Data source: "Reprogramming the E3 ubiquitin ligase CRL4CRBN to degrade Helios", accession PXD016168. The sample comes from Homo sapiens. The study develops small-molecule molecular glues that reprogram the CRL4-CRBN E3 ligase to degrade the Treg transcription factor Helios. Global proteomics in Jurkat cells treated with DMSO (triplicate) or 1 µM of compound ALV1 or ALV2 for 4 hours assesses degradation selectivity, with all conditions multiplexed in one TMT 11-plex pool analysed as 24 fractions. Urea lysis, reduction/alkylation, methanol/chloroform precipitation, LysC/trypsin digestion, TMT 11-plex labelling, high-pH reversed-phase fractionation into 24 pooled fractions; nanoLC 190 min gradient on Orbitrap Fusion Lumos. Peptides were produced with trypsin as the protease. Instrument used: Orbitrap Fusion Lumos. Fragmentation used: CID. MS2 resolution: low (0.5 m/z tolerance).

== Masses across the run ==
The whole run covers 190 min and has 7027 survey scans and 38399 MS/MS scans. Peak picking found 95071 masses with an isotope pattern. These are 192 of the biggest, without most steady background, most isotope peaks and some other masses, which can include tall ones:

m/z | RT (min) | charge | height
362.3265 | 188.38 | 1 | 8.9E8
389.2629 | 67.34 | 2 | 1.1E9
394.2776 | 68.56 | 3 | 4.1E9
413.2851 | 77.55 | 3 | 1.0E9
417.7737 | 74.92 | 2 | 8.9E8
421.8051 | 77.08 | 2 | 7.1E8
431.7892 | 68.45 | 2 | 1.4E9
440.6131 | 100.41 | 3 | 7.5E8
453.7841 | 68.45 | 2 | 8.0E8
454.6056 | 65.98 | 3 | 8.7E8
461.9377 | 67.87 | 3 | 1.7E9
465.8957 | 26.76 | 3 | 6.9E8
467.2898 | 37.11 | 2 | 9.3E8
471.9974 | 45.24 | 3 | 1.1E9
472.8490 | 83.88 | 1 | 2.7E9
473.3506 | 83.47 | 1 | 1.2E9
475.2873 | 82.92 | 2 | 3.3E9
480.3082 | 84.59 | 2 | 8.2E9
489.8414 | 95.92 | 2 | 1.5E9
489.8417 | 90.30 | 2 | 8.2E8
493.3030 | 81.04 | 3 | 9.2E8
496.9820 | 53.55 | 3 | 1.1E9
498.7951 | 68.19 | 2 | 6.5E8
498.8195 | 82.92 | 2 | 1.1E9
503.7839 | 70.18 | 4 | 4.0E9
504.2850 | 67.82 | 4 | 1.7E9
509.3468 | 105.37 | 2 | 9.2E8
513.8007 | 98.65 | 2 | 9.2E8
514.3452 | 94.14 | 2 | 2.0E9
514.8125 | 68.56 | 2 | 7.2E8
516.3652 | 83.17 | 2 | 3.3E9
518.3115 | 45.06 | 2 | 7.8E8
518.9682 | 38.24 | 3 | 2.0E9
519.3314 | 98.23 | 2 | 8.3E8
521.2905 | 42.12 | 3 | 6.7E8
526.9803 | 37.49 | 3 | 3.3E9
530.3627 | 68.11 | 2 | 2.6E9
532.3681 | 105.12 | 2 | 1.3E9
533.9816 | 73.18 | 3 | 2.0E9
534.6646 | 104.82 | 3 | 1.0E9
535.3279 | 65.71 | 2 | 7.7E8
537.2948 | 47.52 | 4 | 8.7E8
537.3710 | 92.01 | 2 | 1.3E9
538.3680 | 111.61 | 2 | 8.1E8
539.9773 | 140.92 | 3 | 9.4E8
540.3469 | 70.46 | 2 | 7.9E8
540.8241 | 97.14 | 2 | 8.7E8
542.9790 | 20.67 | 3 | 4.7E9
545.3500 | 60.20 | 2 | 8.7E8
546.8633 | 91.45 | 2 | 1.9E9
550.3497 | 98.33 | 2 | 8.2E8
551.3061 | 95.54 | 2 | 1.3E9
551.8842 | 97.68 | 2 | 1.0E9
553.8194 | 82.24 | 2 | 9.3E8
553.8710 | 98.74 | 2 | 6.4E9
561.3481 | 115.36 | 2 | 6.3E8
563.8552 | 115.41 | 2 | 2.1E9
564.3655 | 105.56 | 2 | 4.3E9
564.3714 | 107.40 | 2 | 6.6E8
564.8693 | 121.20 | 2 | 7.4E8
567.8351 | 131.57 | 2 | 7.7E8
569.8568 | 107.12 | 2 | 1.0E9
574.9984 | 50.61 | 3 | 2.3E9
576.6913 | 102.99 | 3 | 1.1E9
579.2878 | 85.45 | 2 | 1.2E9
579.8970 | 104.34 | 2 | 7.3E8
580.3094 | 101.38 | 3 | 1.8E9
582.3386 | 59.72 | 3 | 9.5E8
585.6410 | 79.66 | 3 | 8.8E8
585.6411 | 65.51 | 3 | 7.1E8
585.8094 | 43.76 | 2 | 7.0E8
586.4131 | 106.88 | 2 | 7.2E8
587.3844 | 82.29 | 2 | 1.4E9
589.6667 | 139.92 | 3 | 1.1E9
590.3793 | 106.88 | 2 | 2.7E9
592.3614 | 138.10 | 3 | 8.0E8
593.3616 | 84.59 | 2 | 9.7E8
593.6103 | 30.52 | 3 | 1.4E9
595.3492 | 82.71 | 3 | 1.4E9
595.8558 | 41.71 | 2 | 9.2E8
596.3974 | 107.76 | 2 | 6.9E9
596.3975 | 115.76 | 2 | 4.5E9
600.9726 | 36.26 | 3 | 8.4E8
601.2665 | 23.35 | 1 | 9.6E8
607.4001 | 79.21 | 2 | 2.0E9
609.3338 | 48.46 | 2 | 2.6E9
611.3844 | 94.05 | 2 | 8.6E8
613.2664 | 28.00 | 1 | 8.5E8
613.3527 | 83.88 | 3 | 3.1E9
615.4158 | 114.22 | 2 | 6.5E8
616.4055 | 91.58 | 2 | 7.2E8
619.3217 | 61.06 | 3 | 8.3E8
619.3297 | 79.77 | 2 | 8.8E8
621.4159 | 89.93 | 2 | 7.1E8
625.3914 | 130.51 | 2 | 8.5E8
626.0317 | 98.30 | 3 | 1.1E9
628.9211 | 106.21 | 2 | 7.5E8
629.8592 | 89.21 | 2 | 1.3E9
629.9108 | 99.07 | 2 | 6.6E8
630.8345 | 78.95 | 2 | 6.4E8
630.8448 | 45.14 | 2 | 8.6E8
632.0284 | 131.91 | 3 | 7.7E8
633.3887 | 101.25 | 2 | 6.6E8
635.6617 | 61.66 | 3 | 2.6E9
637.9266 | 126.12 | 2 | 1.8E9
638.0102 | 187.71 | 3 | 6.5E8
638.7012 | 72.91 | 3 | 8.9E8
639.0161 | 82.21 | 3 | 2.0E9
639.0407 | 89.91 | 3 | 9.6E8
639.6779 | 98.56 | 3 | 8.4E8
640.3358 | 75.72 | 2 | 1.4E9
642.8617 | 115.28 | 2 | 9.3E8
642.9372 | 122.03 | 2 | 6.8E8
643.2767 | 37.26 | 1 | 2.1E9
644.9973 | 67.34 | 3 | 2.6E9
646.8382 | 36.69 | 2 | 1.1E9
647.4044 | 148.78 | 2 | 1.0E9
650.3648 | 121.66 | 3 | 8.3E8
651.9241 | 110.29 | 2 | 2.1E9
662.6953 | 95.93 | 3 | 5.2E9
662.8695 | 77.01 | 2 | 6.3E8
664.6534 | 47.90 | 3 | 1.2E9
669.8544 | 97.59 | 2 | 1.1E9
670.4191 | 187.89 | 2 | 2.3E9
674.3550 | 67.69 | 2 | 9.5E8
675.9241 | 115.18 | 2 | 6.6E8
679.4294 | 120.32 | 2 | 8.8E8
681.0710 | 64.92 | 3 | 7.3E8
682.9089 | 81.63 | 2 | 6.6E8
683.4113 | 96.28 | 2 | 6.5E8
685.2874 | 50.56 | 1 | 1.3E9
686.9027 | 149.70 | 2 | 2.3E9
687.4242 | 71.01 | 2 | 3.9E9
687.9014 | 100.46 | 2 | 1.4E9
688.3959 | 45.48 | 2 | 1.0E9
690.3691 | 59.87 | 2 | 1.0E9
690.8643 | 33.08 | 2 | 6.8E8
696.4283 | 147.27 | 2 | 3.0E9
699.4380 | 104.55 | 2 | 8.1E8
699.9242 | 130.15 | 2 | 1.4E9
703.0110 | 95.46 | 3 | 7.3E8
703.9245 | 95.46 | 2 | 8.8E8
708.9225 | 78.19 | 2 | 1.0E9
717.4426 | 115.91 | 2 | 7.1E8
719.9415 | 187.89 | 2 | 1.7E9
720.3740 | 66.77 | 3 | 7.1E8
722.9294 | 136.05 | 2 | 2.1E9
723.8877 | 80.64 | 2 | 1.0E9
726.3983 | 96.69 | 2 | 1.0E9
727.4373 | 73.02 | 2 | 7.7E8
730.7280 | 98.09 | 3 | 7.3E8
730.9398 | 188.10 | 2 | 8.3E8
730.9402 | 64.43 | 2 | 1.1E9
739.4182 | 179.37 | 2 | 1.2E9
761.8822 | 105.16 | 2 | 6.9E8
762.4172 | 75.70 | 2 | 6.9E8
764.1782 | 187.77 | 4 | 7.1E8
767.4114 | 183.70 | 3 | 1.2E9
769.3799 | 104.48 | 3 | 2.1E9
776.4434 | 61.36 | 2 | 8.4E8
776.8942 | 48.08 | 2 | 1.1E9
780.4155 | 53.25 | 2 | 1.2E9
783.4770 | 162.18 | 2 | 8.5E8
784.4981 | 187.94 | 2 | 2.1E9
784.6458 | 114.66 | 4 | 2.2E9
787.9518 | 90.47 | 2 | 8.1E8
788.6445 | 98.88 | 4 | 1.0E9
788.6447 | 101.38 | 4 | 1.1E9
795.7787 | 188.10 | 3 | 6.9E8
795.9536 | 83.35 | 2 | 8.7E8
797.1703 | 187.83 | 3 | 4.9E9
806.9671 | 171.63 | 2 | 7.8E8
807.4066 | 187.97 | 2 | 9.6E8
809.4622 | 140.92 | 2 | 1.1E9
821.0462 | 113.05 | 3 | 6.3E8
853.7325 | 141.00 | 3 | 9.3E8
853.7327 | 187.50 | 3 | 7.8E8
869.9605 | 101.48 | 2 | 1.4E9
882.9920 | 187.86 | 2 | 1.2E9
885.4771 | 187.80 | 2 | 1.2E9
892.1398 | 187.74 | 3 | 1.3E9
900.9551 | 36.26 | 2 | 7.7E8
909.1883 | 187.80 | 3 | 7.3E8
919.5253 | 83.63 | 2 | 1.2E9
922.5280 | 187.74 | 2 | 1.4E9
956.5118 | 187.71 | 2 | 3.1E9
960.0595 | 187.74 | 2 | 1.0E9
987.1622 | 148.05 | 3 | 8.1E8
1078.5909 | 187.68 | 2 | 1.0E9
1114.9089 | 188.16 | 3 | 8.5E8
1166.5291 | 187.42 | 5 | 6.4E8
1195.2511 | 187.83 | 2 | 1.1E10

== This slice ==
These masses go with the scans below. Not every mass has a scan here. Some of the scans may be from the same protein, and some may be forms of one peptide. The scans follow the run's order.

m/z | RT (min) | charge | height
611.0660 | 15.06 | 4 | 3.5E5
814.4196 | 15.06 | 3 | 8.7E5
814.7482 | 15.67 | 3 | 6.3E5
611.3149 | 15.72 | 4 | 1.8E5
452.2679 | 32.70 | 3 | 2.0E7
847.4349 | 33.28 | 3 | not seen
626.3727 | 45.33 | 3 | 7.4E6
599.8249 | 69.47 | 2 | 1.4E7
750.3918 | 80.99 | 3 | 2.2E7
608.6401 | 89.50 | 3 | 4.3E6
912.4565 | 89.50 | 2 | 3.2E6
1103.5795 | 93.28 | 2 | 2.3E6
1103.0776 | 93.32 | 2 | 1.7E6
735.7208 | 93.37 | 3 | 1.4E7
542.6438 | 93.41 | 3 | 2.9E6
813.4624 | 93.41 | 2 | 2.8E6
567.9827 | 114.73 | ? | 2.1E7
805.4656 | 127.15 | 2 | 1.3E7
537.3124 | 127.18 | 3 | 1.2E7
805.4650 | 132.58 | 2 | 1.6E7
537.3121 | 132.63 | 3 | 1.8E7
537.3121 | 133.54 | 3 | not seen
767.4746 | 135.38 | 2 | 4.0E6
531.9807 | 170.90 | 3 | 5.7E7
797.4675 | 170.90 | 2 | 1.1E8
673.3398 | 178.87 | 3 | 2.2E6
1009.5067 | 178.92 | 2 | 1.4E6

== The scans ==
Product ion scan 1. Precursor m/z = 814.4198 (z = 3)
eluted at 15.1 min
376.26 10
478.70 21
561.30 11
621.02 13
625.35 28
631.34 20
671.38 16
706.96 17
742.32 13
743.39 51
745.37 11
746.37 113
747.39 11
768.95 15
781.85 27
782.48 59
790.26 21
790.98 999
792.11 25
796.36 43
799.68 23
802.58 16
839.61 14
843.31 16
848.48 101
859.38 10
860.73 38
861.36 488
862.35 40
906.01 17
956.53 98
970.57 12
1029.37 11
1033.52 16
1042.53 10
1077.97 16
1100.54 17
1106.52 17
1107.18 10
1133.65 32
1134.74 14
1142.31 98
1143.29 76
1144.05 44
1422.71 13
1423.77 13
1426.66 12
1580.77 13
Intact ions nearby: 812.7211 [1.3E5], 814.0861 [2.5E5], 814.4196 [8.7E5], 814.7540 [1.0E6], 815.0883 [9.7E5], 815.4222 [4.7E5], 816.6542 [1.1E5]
Putative IDs:
1. (tmt)-GSQEDDPAATQRPPSNGGAK(tmt) [0.99]
What each peak is: 956.53 [y8] | 478.70 [y8++] | 790.98 [y14++] | 848.48 [y15++] | 631.34 [b4] | 746.37 [b5] | 861.36 [b6] | 1100.54 [b9] | 743.39 [b12++] | 781.85 [y14-H2O++] | 747.39 [b5 M+1] | 862.35 [b6 M+1]

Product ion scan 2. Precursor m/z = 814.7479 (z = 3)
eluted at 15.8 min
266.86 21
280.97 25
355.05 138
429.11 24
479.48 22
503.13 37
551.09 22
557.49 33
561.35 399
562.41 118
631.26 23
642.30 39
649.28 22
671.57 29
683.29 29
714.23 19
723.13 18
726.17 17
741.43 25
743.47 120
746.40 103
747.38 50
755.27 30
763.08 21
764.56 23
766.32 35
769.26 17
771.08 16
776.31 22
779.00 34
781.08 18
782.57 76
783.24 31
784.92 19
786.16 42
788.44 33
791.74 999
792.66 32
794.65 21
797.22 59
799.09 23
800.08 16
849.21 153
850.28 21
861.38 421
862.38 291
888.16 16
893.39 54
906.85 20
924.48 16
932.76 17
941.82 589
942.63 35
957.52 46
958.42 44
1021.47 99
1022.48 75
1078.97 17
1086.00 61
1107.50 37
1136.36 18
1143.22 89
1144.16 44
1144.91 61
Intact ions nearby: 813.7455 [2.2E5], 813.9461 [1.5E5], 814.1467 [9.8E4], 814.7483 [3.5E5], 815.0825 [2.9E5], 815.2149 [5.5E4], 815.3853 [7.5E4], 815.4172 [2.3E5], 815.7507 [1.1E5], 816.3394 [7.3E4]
Against scan 1, this peptide measures about 0.98 Da heavier. Recurring here: scan 1's b4, b5, b6 and b12++.
Putative IDs:
1. (tmt)-GSQEDDPAATQRPPSN(deam)GGAK(tmt) [0.98]
What each peak is: 561.35 [y4] | 957.52 [y8] | 849.21 [y15++] | 631.26 [b4] | 746.40 [b5] | 861.38 [b6] | 743.47 [b12++] | 941.82 [b16++] | 791.74 [y14++ or b13++] | 562.41 [y4 M+1] | 747.38 [b5 M+1] | 862.38 [b6 M+1]

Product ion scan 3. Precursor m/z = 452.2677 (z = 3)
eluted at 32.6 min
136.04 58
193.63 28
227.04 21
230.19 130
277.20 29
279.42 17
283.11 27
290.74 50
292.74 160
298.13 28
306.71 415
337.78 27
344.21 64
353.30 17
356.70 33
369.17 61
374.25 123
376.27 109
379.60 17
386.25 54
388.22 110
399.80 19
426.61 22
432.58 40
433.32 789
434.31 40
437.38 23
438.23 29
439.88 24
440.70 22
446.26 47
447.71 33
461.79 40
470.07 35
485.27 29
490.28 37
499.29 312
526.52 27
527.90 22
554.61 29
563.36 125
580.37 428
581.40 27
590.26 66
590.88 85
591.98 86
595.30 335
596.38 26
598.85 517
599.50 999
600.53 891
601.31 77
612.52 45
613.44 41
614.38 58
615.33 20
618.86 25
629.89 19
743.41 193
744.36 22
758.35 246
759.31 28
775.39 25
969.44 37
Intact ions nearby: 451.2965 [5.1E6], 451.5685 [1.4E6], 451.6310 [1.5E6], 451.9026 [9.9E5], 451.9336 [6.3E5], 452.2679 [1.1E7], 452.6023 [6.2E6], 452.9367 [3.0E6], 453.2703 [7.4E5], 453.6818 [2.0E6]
Putative IDs:
1. (tmt)-RPEYFGK(tmt) [0.99]
What each peak is: 376.27 [y1] | 433.32 [y2] | 580.37 [y3] | 743.41 [y4] | 969.44 [y6] | 485.27 [y6++] | 386.25 [b1] | 193.63 [b1++] | 306.71 [b3++] | 775.39 [b4] | 388.22 [b4++] | 461.79 [b5++] | 490.28 [b6++] | 563.36 [y3-NH3] | 595.30 [b3-NH3] | 758.35 [b4-NH3] | 136.04 [imm(Y)] | 434.31 [y2 M+1] | 581.40 [y3 M+1] | 596.38 [b3-NH3 M+1] | 744.36 [y4 M+1] | 759.31 [b4-NH3 M+1]

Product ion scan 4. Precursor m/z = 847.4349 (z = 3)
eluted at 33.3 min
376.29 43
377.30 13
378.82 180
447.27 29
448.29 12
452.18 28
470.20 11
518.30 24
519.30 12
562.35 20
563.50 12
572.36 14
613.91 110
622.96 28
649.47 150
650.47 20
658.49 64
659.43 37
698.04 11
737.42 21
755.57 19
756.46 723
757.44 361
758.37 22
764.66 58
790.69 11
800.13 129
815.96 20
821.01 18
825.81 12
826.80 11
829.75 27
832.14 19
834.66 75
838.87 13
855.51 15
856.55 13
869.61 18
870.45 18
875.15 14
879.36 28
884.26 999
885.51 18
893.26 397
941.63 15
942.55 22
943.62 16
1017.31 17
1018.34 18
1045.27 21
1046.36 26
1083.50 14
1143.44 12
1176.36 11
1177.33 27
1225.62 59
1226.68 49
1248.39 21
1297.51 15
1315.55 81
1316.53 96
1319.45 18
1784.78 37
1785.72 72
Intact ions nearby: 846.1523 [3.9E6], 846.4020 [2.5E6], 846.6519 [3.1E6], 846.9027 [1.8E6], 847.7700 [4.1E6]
Putative IDs:
1. (tmt)-DHTDQTSETAPDASVPPSVK(tmt) [0.99]
What each peak is: 376.29 [y1] | 756.46 [y5] | 378.82 [y5++] | 942.55 [y7] | 1225.62 [y10] | 1143.44 [b8] | 622.96 [b9++] | 1315.55 [b10] | 658.49 [b10++] | 764.66 [b12++] | 800.13 [b13++] | 1784.78 [b15] | 893.26 [b15++] | 884.26 [b15-H2O++ or b15-NH3++] | 377.30 [y1 M+1] | 757.44 [y5 M+1] | 943.62 [y7 M+1] | 1226.68 [y10 M+1]

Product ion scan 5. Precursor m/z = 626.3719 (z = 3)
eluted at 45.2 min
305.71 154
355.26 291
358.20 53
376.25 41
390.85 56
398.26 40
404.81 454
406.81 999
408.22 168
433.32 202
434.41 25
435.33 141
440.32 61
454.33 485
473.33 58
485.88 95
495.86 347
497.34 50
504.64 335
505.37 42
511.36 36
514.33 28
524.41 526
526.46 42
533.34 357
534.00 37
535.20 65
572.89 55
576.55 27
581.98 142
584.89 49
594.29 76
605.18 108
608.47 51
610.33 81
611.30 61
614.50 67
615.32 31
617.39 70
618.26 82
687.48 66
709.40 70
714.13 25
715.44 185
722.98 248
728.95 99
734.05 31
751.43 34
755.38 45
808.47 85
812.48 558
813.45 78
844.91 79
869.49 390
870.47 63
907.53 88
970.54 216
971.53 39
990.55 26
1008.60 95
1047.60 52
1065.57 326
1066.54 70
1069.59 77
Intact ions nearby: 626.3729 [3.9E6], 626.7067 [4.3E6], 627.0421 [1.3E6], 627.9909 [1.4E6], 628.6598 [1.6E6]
Putative IDs:
1. (tmt)-SGVHVVVTGPPNAGK(tmt) [0.99]
What each peak is: 376.25 [y1] | 433.32 [y2] | 618.26 [y4] | 715.44 [y5] | 812.48 [y6] | 406.81 [y6++] | 869.49 [y7] | 435.33 [y7++] | 970.54 [y8] | 485.88 [y8++] | 1069.59 [y9] | 584.89 [y10++] | 473.33 [b3] | 610.33 [b4] | 305.71 [b4++] | 709.40 [b5] | 355.26 [b5++] | 808.47 [b6] | 404.81 [b6++] | 907.53 [b7] | 454.33 [b7++] | 1008.60 [b8] | 504.64 [b8++] | 1065.57 [b9] | 533.34 [b9++] | 581.98 [b10++] | 687.48 [b12++] | 722.98 [b13++] | 751.43 [b14++] | 990.55 [b8-H2O] | 495.86 [b8-H2O++] | 1047.60 [b9-H2O] | 524.41 [b9-H2O++] | 434.41 [y2 M+1] | 813.45 [y6 M+1] | 870.47 [y7 M+1] | 971.53 [y8 M+1] | 1066.54 [b9 M+1]

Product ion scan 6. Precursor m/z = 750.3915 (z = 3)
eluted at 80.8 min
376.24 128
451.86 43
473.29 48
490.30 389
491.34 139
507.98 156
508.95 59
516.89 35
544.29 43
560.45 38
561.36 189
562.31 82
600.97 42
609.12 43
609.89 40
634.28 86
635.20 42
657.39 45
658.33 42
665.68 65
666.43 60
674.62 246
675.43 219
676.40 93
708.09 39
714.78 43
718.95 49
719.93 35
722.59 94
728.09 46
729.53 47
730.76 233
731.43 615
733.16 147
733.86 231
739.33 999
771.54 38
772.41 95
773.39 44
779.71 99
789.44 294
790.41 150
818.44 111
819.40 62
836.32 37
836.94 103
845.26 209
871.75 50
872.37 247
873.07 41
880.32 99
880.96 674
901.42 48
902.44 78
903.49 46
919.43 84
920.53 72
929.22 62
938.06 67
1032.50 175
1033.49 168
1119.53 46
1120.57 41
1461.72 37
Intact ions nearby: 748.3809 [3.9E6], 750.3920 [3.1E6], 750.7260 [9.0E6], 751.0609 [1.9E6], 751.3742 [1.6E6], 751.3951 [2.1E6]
Putative IDs:
1. (tmt)-EC(cam)DIATLSNNLNNANK(tmt) [0.99]
What each peak is: 376.24 [y1] | 490.30 [y2] | 561.36 [y3] | 675.43 [y4] | 789.44 [y5] | 902.44 [y6] | 451.86 [y6++] | 634.28 [b3] | 818.44 [b5] | 919.43 [b6] | 1032.50 [b7] | 1119.53 [b8] | 560.45 [b8++] | 674.62 [b10++] | 730.76 [b11++] | 845.26 [b13++] | 880.32 [b14++] | 473.29 [y2-NH3] | 544.29 [y3-NH3] | 772.41 [y5-NH3] | 901.42 [b6-H2O] | 491.34 [y2 M+1] | 562.31 [y3 M+1] | 635.20 [b3 M+1] | 676.40 [y4 M+1] | 773.39 [y5-NH3 M+1] | 819.40 [b5 M+1] | 903.49 [y6 M+1] | 1120.57 [b8 M+1]

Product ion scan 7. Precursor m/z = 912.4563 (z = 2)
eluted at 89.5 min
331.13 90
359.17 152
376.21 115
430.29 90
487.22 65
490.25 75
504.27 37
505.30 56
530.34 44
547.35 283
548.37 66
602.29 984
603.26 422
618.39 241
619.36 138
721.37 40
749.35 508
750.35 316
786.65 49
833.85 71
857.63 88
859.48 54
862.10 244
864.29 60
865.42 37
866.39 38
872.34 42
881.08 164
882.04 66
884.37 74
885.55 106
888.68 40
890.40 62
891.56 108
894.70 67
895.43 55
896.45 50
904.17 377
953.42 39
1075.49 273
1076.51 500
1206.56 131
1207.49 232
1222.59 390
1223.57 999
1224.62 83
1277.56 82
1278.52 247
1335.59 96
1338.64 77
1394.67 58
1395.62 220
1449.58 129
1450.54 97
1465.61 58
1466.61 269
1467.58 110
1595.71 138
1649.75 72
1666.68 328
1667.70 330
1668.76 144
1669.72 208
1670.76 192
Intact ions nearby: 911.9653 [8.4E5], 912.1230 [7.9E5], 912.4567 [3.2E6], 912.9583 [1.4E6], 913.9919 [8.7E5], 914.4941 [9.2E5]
Putative IDs:
1. (tmt)-EAGDFYYMAGNK(tmt) [0.99]
What each peak is: 376.21 [y1] | 490.25 [y2] | 547.35 [y3] | 618.39 [y4] | 1222.59 [y8] | 1394.67 [y10] | 1465.61 [y11] | 359.17 [b1] | 430.29 [b2] | 487.22 [b3] | 602.29 [b4] | 1206.56 [b8] | 1277.56 [b9] | 530.34 [y3-NH3] | 331.13 [a1] | 721.37 [a5] | 884.37 [a6] | 749.35 [b5 or y5] | 1075.49 [y7 or b7] | 548.37 [y3 M+1] | 603.26 [b4 M+1]

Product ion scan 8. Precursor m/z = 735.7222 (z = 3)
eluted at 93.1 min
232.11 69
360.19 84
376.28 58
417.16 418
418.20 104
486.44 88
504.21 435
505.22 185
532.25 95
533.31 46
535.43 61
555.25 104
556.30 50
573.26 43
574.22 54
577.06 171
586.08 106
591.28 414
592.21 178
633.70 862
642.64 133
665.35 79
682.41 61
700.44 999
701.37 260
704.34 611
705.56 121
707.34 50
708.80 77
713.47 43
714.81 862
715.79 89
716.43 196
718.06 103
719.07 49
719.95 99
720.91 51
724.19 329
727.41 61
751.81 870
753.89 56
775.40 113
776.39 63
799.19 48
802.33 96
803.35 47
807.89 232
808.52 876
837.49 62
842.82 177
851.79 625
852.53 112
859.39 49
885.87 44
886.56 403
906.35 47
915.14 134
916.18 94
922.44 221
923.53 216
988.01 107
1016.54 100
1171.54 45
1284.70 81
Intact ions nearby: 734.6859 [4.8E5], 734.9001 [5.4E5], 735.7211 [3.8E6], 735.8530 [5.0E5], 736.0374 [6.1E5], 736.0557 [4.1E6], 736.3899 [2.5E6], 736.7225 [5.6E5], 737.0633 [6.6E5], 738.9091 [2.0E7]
Putative IDs:
1. (tmt)-SSGAPAPGSGATIFALSSGQGR [0.90]
What each peak is: 232.11 [y2] | 360.19 [y3] | 417.16 [y4] | 504.21 [y5] | 591.28 [y6] | 704.34 [y7] | 775.40 [y8] | 922.44 [y9] | 753.89 [y16++] | 837.49 [y18++] | 532.25 [b4] | 700.44 [b6] | 535.43 [b11++] | 586.08 [b12++] | 642.64 [b13++] | 751.81 [b15++] | 807.89 [b16++] | 851.79 [b17++] | 988.01 [b20++] | 573.26 [y6-H2O] | 574.22 [y6-NH3] | 682.41 [b6-H2O] | 577.06 [b12-H2O++] | 885.87 [b18-H2O++] | 376.28 [a2] | 418.20 [y4 M+1] | 505.22 [y5 M+1] | 592.21 [y6 M+1] | 701.37 [b6 M+1] | 776.39 [y8 M+1]

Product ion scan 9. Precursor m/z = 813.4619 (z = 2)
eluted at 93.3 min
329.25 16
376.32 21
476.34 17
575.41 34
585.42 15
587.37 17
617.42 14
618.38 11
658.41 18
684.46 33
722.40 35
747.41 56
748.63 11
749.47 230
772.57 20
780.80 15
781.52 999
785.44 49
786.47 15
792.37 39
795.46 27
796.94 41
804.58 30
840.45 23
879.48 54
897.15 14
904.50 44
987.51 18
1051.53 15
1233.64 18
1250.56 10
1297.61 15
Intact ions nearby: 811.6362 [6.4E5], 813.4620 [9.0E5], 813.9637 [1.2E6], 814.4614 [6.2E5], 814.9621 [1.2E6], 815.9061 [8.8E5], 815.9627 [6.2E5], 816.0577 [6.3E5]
Putative IDs:
1. (tmt)-VFVM(ox)PNGM(ox)LK(tmt) [0.90]
What each peak is: 376.32 [y1] | 904.50 [y6] | 329.25 [b1] | 476.34 [b2] | 575.41 [b3] | 722.40 [b4] | 1233.64 [b9-NH3] | 804.58 [p-H2O++]

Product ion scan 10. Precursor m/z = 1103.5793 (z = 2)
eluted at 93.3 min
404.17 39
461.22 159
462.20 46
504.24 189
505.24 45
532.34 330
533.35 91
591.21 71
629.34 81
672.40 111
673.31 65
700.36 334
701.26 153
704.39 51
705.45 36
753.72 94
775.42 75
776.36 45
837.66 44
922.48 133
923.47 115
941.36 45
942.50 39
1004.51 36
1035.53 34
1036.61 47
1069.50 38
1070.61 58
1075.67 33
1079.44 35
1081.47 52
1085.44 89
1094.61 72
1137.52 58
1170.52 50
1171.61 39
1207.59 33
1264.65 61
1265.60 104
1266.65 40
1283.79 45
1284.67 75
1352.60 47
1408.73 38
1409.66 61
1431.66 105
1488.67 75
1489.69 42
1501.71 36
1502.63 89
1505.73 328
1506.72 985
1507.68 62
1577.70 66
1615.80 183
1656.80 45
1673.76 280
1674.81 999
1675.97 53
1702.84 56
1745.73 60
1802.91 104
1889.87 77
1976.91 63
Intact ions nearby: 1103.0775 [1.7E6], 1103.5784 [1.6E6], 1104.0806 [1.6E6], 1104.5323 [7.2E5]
Putative IDs:
1. (tmt)-SSGAPAPGSGATIFALSSGQGR with an M+1 precursor [0.99]
What each peak is: 504.24 [y5] | 591.21 [y6] | 704.39 [y7] | 775.42 [y8] | 922.48 [y9] | 1035.53 [y10] | 1207.59 [y12] | 1264.65 [y13] | 1408.73 [y15] | 1505.73 [y16] | 753.72 [y16++] | 1673.76 [y18] | 837.66 [y18++] | 404.17 [b2] | 461.22 [b3] | 532.34 [b4] | 629.34 [b5] | 700.36 [b6] | 941.36 [b9] | 1069.50 [b11] | 1170.52 [b12] | 1283.79 [b13] | 1501.71 [b15] | 1488.67 [y16-NH3] | 1656.80 [y18-NH3] | 1265.60 [b13-H2O] | 672.40 [a6] | 462.20 [b3 M+1] | 505.24 [y5 M+1] | 533.35 [b4 M+1] | 701.26 [b6 M+1] | 776.36 [y8 M+1] | 1171.61 [b12 M+1] | 1489.69 [y16-NH3 M+1]

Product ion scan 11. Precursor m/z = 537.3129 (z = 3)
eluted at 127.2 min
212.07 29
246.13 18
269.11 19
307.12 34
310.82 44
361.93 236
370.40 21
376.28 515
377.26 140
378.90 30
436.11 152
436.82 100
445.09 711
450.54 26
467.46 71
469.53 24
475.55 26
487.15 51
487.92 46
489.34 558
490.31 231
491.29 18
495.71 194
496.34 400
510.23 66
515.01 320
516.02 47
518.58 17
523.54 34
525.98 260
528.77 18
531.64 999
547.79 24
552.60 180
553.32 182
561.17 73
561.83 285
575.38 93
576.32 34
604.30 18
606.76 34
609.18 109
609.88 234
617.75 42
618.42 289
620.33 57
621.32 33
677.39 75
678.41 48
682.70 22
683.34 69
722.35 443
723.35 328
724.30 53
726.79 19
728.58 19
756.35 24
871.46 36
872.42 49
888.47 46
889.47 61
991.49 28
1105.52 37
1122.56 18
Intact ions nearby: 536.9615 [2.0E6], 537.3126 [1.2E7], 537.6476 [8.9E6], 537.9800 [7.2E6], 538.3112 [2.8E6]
Compared with scan 9, the neutral mass is about 15.99 Da lighter. The peaks in common include scan 9's b3, b4 and y1. Moved by the same mass: scan 9's y6 to 888.47.
Putative IDs:
1. (tmt)-VFVM(ox)PNGMLK(tmt) [0.99]
What each peak is: 376.28 [y1] | 489.34 [y2] | 620.33 [y3] | 310.82 [y3++] | 677.39 [y4] | 888.47 [y6] | 445.09 [y6++] | 575.38 [b3] | 722.35 [b4] | 361.93 [b4++] | 467.46 [b6++] | 495.71 [b7++] | 617.75 [b9++] | 871.46 [y6-NH3] | 531.64 [p-H2O+++] | 377.26 [y1 M+1] | 490.31 [y2 M+1] | 576.32 [b3 M+1]

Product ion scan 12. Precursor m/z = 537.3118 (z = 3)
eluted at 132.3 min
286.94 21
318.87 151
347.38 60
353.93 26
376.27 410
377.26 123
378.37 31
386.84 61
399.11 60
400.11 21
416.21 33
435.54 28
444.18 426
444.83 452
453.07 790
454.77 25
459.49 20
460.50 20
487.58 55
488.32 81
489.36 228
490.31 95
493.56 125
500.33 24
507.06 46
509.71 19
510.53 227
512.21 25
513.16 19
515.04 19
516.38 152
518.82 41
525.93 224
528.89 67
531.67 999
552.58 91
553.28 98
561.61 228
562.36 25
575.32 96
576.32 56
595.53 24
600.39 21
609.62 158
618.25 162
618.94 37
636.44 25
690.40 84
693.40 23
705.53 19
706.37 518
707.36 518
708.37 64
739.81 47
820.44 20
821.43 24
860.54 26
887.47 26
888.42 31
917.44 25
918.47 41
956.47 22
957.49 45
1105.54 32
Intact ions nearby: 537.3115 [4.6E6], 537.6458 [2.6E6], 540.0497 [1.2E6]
The same precursor as scan 11, but 5 min later. A modification may sit on another residue here, which would move the fragments between the two sites. The peaks in common include that scan's b3, y1 and y2.
Putative IDs:
1. (tmt)-VFVMPNGM(ox)LK(tmt) [0.99]
What each peak is: 376.27 [y1] | 489.36 [y2] | 636.44 [y3] | 318.87 [y3++] | 693.40 [y4] | 453.07 [y6++] | 575.32 [b3] | 706.37 [b4] | 917.44 [b6] | 561.61 [b8++] | 956.47 [b7-H2O] | 552.58 [b8-H2O++] | 618.25 [b9++ or y3-H2O] | 531.67 [p-H2O+++] | 377.26 [y1 M+1] | 490.31 [y2 M+1]

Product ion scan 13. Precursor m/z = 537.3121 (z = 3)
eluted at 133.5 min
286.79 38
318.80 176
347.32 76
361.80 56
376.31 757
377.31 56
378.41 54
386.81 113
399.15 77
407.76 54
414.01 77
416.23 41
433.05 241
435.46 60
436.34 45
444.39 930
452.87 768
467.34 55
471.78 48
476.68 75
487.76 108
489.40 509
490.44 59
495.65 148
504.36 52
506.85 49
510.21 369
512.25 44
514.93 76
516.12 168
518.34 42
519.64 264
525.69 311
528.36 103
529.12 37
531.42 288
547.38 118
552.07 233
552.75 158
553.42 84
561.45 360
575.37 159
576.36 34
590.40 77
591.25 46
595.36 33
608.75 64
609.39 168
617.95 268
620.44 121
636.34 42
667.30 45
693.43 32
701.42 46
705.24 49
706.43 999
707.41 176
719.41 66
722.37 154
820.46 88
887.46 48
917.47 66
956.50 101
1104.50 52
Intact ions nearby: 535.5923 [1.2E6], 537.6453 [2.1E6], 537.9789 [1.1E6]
Same precursor as scan 12. Recurring here: scan 12's b6, b8++, y1, y2, y3, y3++, y4 and y6++.
Putative IDs:
1. (tmt)-VFVMPNGM(ox)LK(tmt) [0.98]
What each peak is: 376.31 [y1] | 489.40 [y2] | 636.34 [y3] | 318.80 [y3++] | 693.43 [y4] | 347.32 [y4++] | 452.87 [y6++] | 518.34 [y7++] | 575.37 [b3] | 706.43 [b4] | 917.47 [b6] | 487.76 [b7++] | 561.45 [b8++] | 617.95 [b9++] | 956.50 [b7-H2O] | 547.38 [a3] | 531.42 [p-H2O+++] | 377.31 [y1 M+1] | 490.44 [y2 M+1] | 576.36 [b3 M+1] | 707.41 [b4 M+1]

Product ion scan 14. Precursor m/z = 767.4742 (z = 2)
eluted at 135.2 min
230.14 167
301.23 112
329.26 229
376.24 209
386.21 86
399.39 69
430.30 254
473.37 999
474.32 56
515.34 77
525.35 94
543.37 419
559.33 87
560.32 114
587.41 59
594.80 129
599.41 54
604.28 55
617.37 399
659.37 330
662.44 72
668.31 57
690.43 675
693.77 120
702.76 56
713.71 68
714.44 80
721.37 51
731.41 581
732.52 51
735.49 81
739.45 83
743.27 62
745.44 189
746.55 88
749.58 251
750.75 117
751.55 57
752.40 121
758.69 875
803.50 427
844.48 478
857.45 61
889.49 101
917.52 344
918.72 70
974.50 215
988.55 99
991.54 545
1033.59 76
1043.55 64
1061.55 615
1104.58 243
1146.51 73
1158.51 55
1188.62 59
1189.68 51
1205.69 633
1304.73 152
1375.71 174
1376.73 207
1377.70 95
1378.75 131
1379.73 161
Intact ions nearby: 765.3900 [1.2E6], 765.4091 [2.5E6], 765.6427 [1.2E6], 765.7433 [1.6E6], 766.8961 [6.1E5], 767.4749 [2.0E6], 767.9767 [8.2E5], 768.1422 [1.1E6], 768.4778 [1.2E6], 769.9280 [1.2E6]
Putative IDs:
1. (tmt)-VTLFLNGSPK(tmt) [0.99]
What each peak is: 376.24 [y1] | 473.37 [y2] | 560.32 [y3] | 617.37 [y4] | 731.41 [y5] | 844.48 [y6] | 991.54 [y7] | 1104.58 [y8] | 1205.69 [y9] | 329.26 [b1] | 430.30 [b2] | 543.37 [b3] | 690.43 [b4] | 803.50 [b5] | 917.52 [b6] | 1061.55 [b8] | 1158.51 [b9] | 599.41 [y4-H2O] | 714.44 [y5-NH3] | 1188.62 [y9-NH3] | 525.35 [b3-H2O] | 1043.55 [b8-H2O] | 301.23 [a1] | 515.34 [a3] | 662.44 [a4] | 1033.59 [a8] | 974.50 [b7 or y7-NH3] | 758.69 [p-H2O++] | 474.32 [y2 M+1] | 732.52 [y5 M+1] | 1189.68 [y9-NH3 M+1]

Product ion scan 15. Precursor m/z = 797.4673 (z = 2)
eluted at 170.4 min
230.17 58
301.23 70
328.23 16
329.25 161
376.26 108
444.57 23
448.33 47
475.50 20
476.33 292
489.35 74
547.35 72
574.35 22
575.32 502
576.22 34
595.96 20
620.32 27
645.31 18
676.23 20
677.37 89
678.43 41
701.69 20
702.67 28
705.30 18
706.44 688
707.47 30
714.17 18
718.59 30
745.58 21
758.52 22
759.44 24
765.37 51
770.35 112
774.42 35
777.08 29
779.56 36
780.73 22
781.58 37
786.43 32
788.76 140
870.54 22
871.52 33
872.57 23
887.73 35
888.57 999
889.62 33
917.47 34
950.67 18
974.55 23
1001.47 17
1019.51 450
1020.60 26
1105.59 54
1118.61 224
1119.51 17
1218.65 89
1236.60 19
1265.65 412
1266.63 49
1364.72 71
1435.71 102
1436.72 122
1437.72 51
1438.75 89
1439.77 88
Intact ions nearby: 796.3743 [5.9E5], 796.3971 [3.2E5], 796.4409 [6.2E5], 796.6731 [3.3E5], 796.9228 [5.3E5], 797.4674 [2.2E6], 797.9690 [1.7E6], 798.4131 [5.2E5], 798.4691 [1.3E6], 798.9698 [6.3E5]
Against scan 12, the neutral mass is about 15.99 Da lighter. The peaks in common include scan 12's b3, b4, b6, y1 and y2. Moved by the same mass: that scan's y3 to 620.32, y4 to 677.37.
Putative IDs:
1. (tmt)-VFVMPNGMLK(tmt) [0.99]
What each peak is: 376.26 [y1] | 489.35 [y2] | 620.32 [y3] | 677.37 [y4] | 888.57 [y6] | 1019.51 [y7] | 1118.61 [y8] | 1265.65 [y9] | 329.25 [b1] | 476.33 [b2] | 575.32 [b3] | 706.44 [b4] | 917.47 [b6] | 974.55 [b7] | 1105.59 [b8] | 1218.65 [b9] | 774.42 [y5-NH3] | 870.54 [y6-H2O] | 871.52 [y6-NH3] | 786.43 [b5-NH3] | 301.23 [a1] | 448.33 [a2] | 547.35 [a3] | 788.76 [p-H2O++] | 576.22 [b3 M+1] | 707.47 [b4 M+1] | 872.57 [y6-NH3 M+1] | 889.62 [y6 M+1] | 1020.60 [y7 M+1] | 1119.51 [y8 M+1] | 1266.63 [y9 M+1]

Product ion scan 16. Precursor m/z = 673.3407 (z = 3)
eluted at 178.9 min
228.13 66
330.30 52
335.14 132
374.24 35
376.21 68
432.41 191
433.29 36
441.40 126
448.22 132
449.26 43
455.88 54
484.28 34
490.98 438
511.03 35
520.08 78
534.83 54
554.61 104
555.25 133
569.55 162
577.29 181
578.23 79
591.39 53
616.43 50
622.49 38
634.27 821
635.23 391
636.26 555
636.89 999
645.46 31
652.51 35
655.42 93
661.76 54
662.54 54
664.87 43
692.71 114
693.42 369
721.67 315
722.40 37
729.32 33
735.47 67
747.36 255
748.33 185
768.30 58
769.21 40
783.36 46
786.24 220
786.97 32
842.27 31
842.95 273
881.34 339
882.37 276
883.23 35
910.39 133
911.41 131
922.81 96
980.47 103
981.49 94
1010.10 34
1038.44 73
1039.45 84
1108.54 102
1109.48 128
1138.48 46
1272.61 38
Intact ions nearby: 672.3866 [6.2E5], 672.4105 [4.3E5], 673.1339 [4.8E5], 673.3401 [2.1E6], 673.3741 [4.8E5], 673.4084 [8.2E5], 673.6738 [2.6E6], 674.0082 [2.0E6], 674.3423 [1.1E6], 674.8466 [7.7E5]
Putative IDs:
1. (tmt)-YNC(cam)TIVQYIGELC(cam)R [0.99]
What each peak is: 335.14 [y2] | 448.22 [y3] | 577.29 [y4] | 634.27 [y5] | 747.36 [y6] | 374.24 [y6++] | 910.39 [y7] | 455.88 [y7++] | 1038.44 [y8] | 569.55 [y9++] | 768.30 [b4] | 881.34 [b5] | 441.40 [b5++] | 980.47 [b6] | 490.98 [b6++] | 1108.54 [b7] | 555.25 [b7++] | 636.26 [b8++] | 692.71 [b9++] | 721.67 [b10++] | 786.24 [b11++] | 922.81 [b13++] | 729.32 [y6-H2O] | 449.26 [y3 M+1] | 578.23 [y4 M+1] | 635.23 [y5 M+1]

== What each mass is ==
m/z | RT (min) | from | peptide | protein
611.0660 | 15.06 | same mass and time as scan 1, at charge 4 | (tmt)-GSQEDDPAATQRPPSNGGAK(tmt) | TCF20
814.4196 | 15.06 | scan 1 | (tmt)-GSQEDDPAATQRPPSNGGAK(tmt) | TCF20
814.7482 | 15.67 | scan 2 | (tmt)-GSQEDDPAATQRPPSN(deam)GGAK(tmt) | TCF20
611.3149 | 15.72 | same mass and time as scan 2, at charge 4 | (tmt)-GSQEDDPAATQRPPSN(deam)GGAK(tmt) | TCF20
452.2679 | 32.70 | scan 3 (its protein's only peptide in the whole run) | (tmt)-RPEYFGK(tmt) | CNOT4 (rests on one peptide)
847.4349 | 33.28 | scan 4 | (tmt)-DHTDQTSETAPDASVPPSVK(tmt) | UBE2O
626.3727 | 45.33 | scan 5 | (tmt)-SGVHVVVTGPPNAGK(tmt) | GTPBP3
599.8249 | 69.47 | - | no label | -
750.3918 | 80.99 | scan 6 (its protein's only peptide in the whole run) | (tmt)-EC(cam)DIATLSNNLNNANK(tmt) | TOPORS (rests on one peptide)
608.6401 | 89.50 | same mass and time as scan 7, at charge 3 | (tmt)-EAGDFYYMAGNK(tmt) | TCF20
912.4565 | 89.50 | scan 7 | (tmt)-EAGDFYYMAGNK(tmt) | TCF20
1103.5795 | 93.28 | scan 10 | (tmt)-SSGAPAPGSGATIFALSSGQGR with an M+1 precursor | GTPBP3
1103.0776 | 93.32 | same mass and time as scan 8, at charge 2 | (tmt)-SSGAPAPGSGATIFALSSGQGR | GTPBP3
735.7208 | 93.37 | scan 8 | (tmt)-SSGAPAPGSGATIFALSSGQGR | GTPBP3
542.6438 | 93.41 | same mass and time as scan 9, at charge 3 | (tmt)-VFVM(ox)PNGM(ox)LK(tmt) | PSME3
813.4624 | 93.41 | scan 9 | (tmt)-VFVM(ox)PNGM(ox)LK(tmt) | PSME3
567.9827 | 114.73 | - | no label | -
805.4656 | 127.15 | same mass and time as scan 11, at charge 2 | (tmt)-VFVM(ox)PNGMLK(tmt) | PSME3
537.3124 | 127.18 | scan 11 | (tmt)-VFVM(ox)PNGMLK(tmt) | PSME3
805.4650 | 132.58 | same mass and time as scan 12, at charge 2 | (tmt)-VFVMPNGM(ox)LK(tmt) | PSME3
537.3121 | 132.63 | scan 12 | (tmt)-VFVMPNGM(ox)LK(tmt) | PSME3
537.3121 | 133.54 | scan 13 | (tmt)-VFVMPNGM(ox)LK(tmt) | PSME3
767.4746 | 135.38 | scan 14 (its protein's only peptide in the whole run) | (tmt)-VTLFLNGSPK(tmt) | KCTD9 (rests on one peptide)
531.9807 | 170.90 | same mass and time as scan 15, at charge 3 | (tmt)-VFVMPNGMLK(tmt) | PSME3
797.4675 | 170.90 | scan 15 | (tmt)-VFVMPNGMLK(tmt) | PSME3
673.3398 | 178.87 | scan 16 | (tmt)-YNC(cam)TIVQYIGELC(cam)R | SLC27A4
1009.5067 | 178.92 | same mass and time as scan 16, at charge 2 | (tmt)-YNC(cam)TIVQYIGELC(cam)R | SLC27A4

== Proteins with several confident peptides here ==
- Scans 1, 2 and 7: 2 peptides of Transcription factor 20 (TCF20, Q9UGU0). These scans cover residues 85-96 and 626-645 of its 1960 residues.
- Scans 5, 8 and 10: 2 peptides of 5-taurinomethyluridine-[tRNA] synthase subunit GTPB3, mitochondrial (GTPBP3, Q969Y2). These scans cover residues 24-45 and 248-262 of its 492 residues.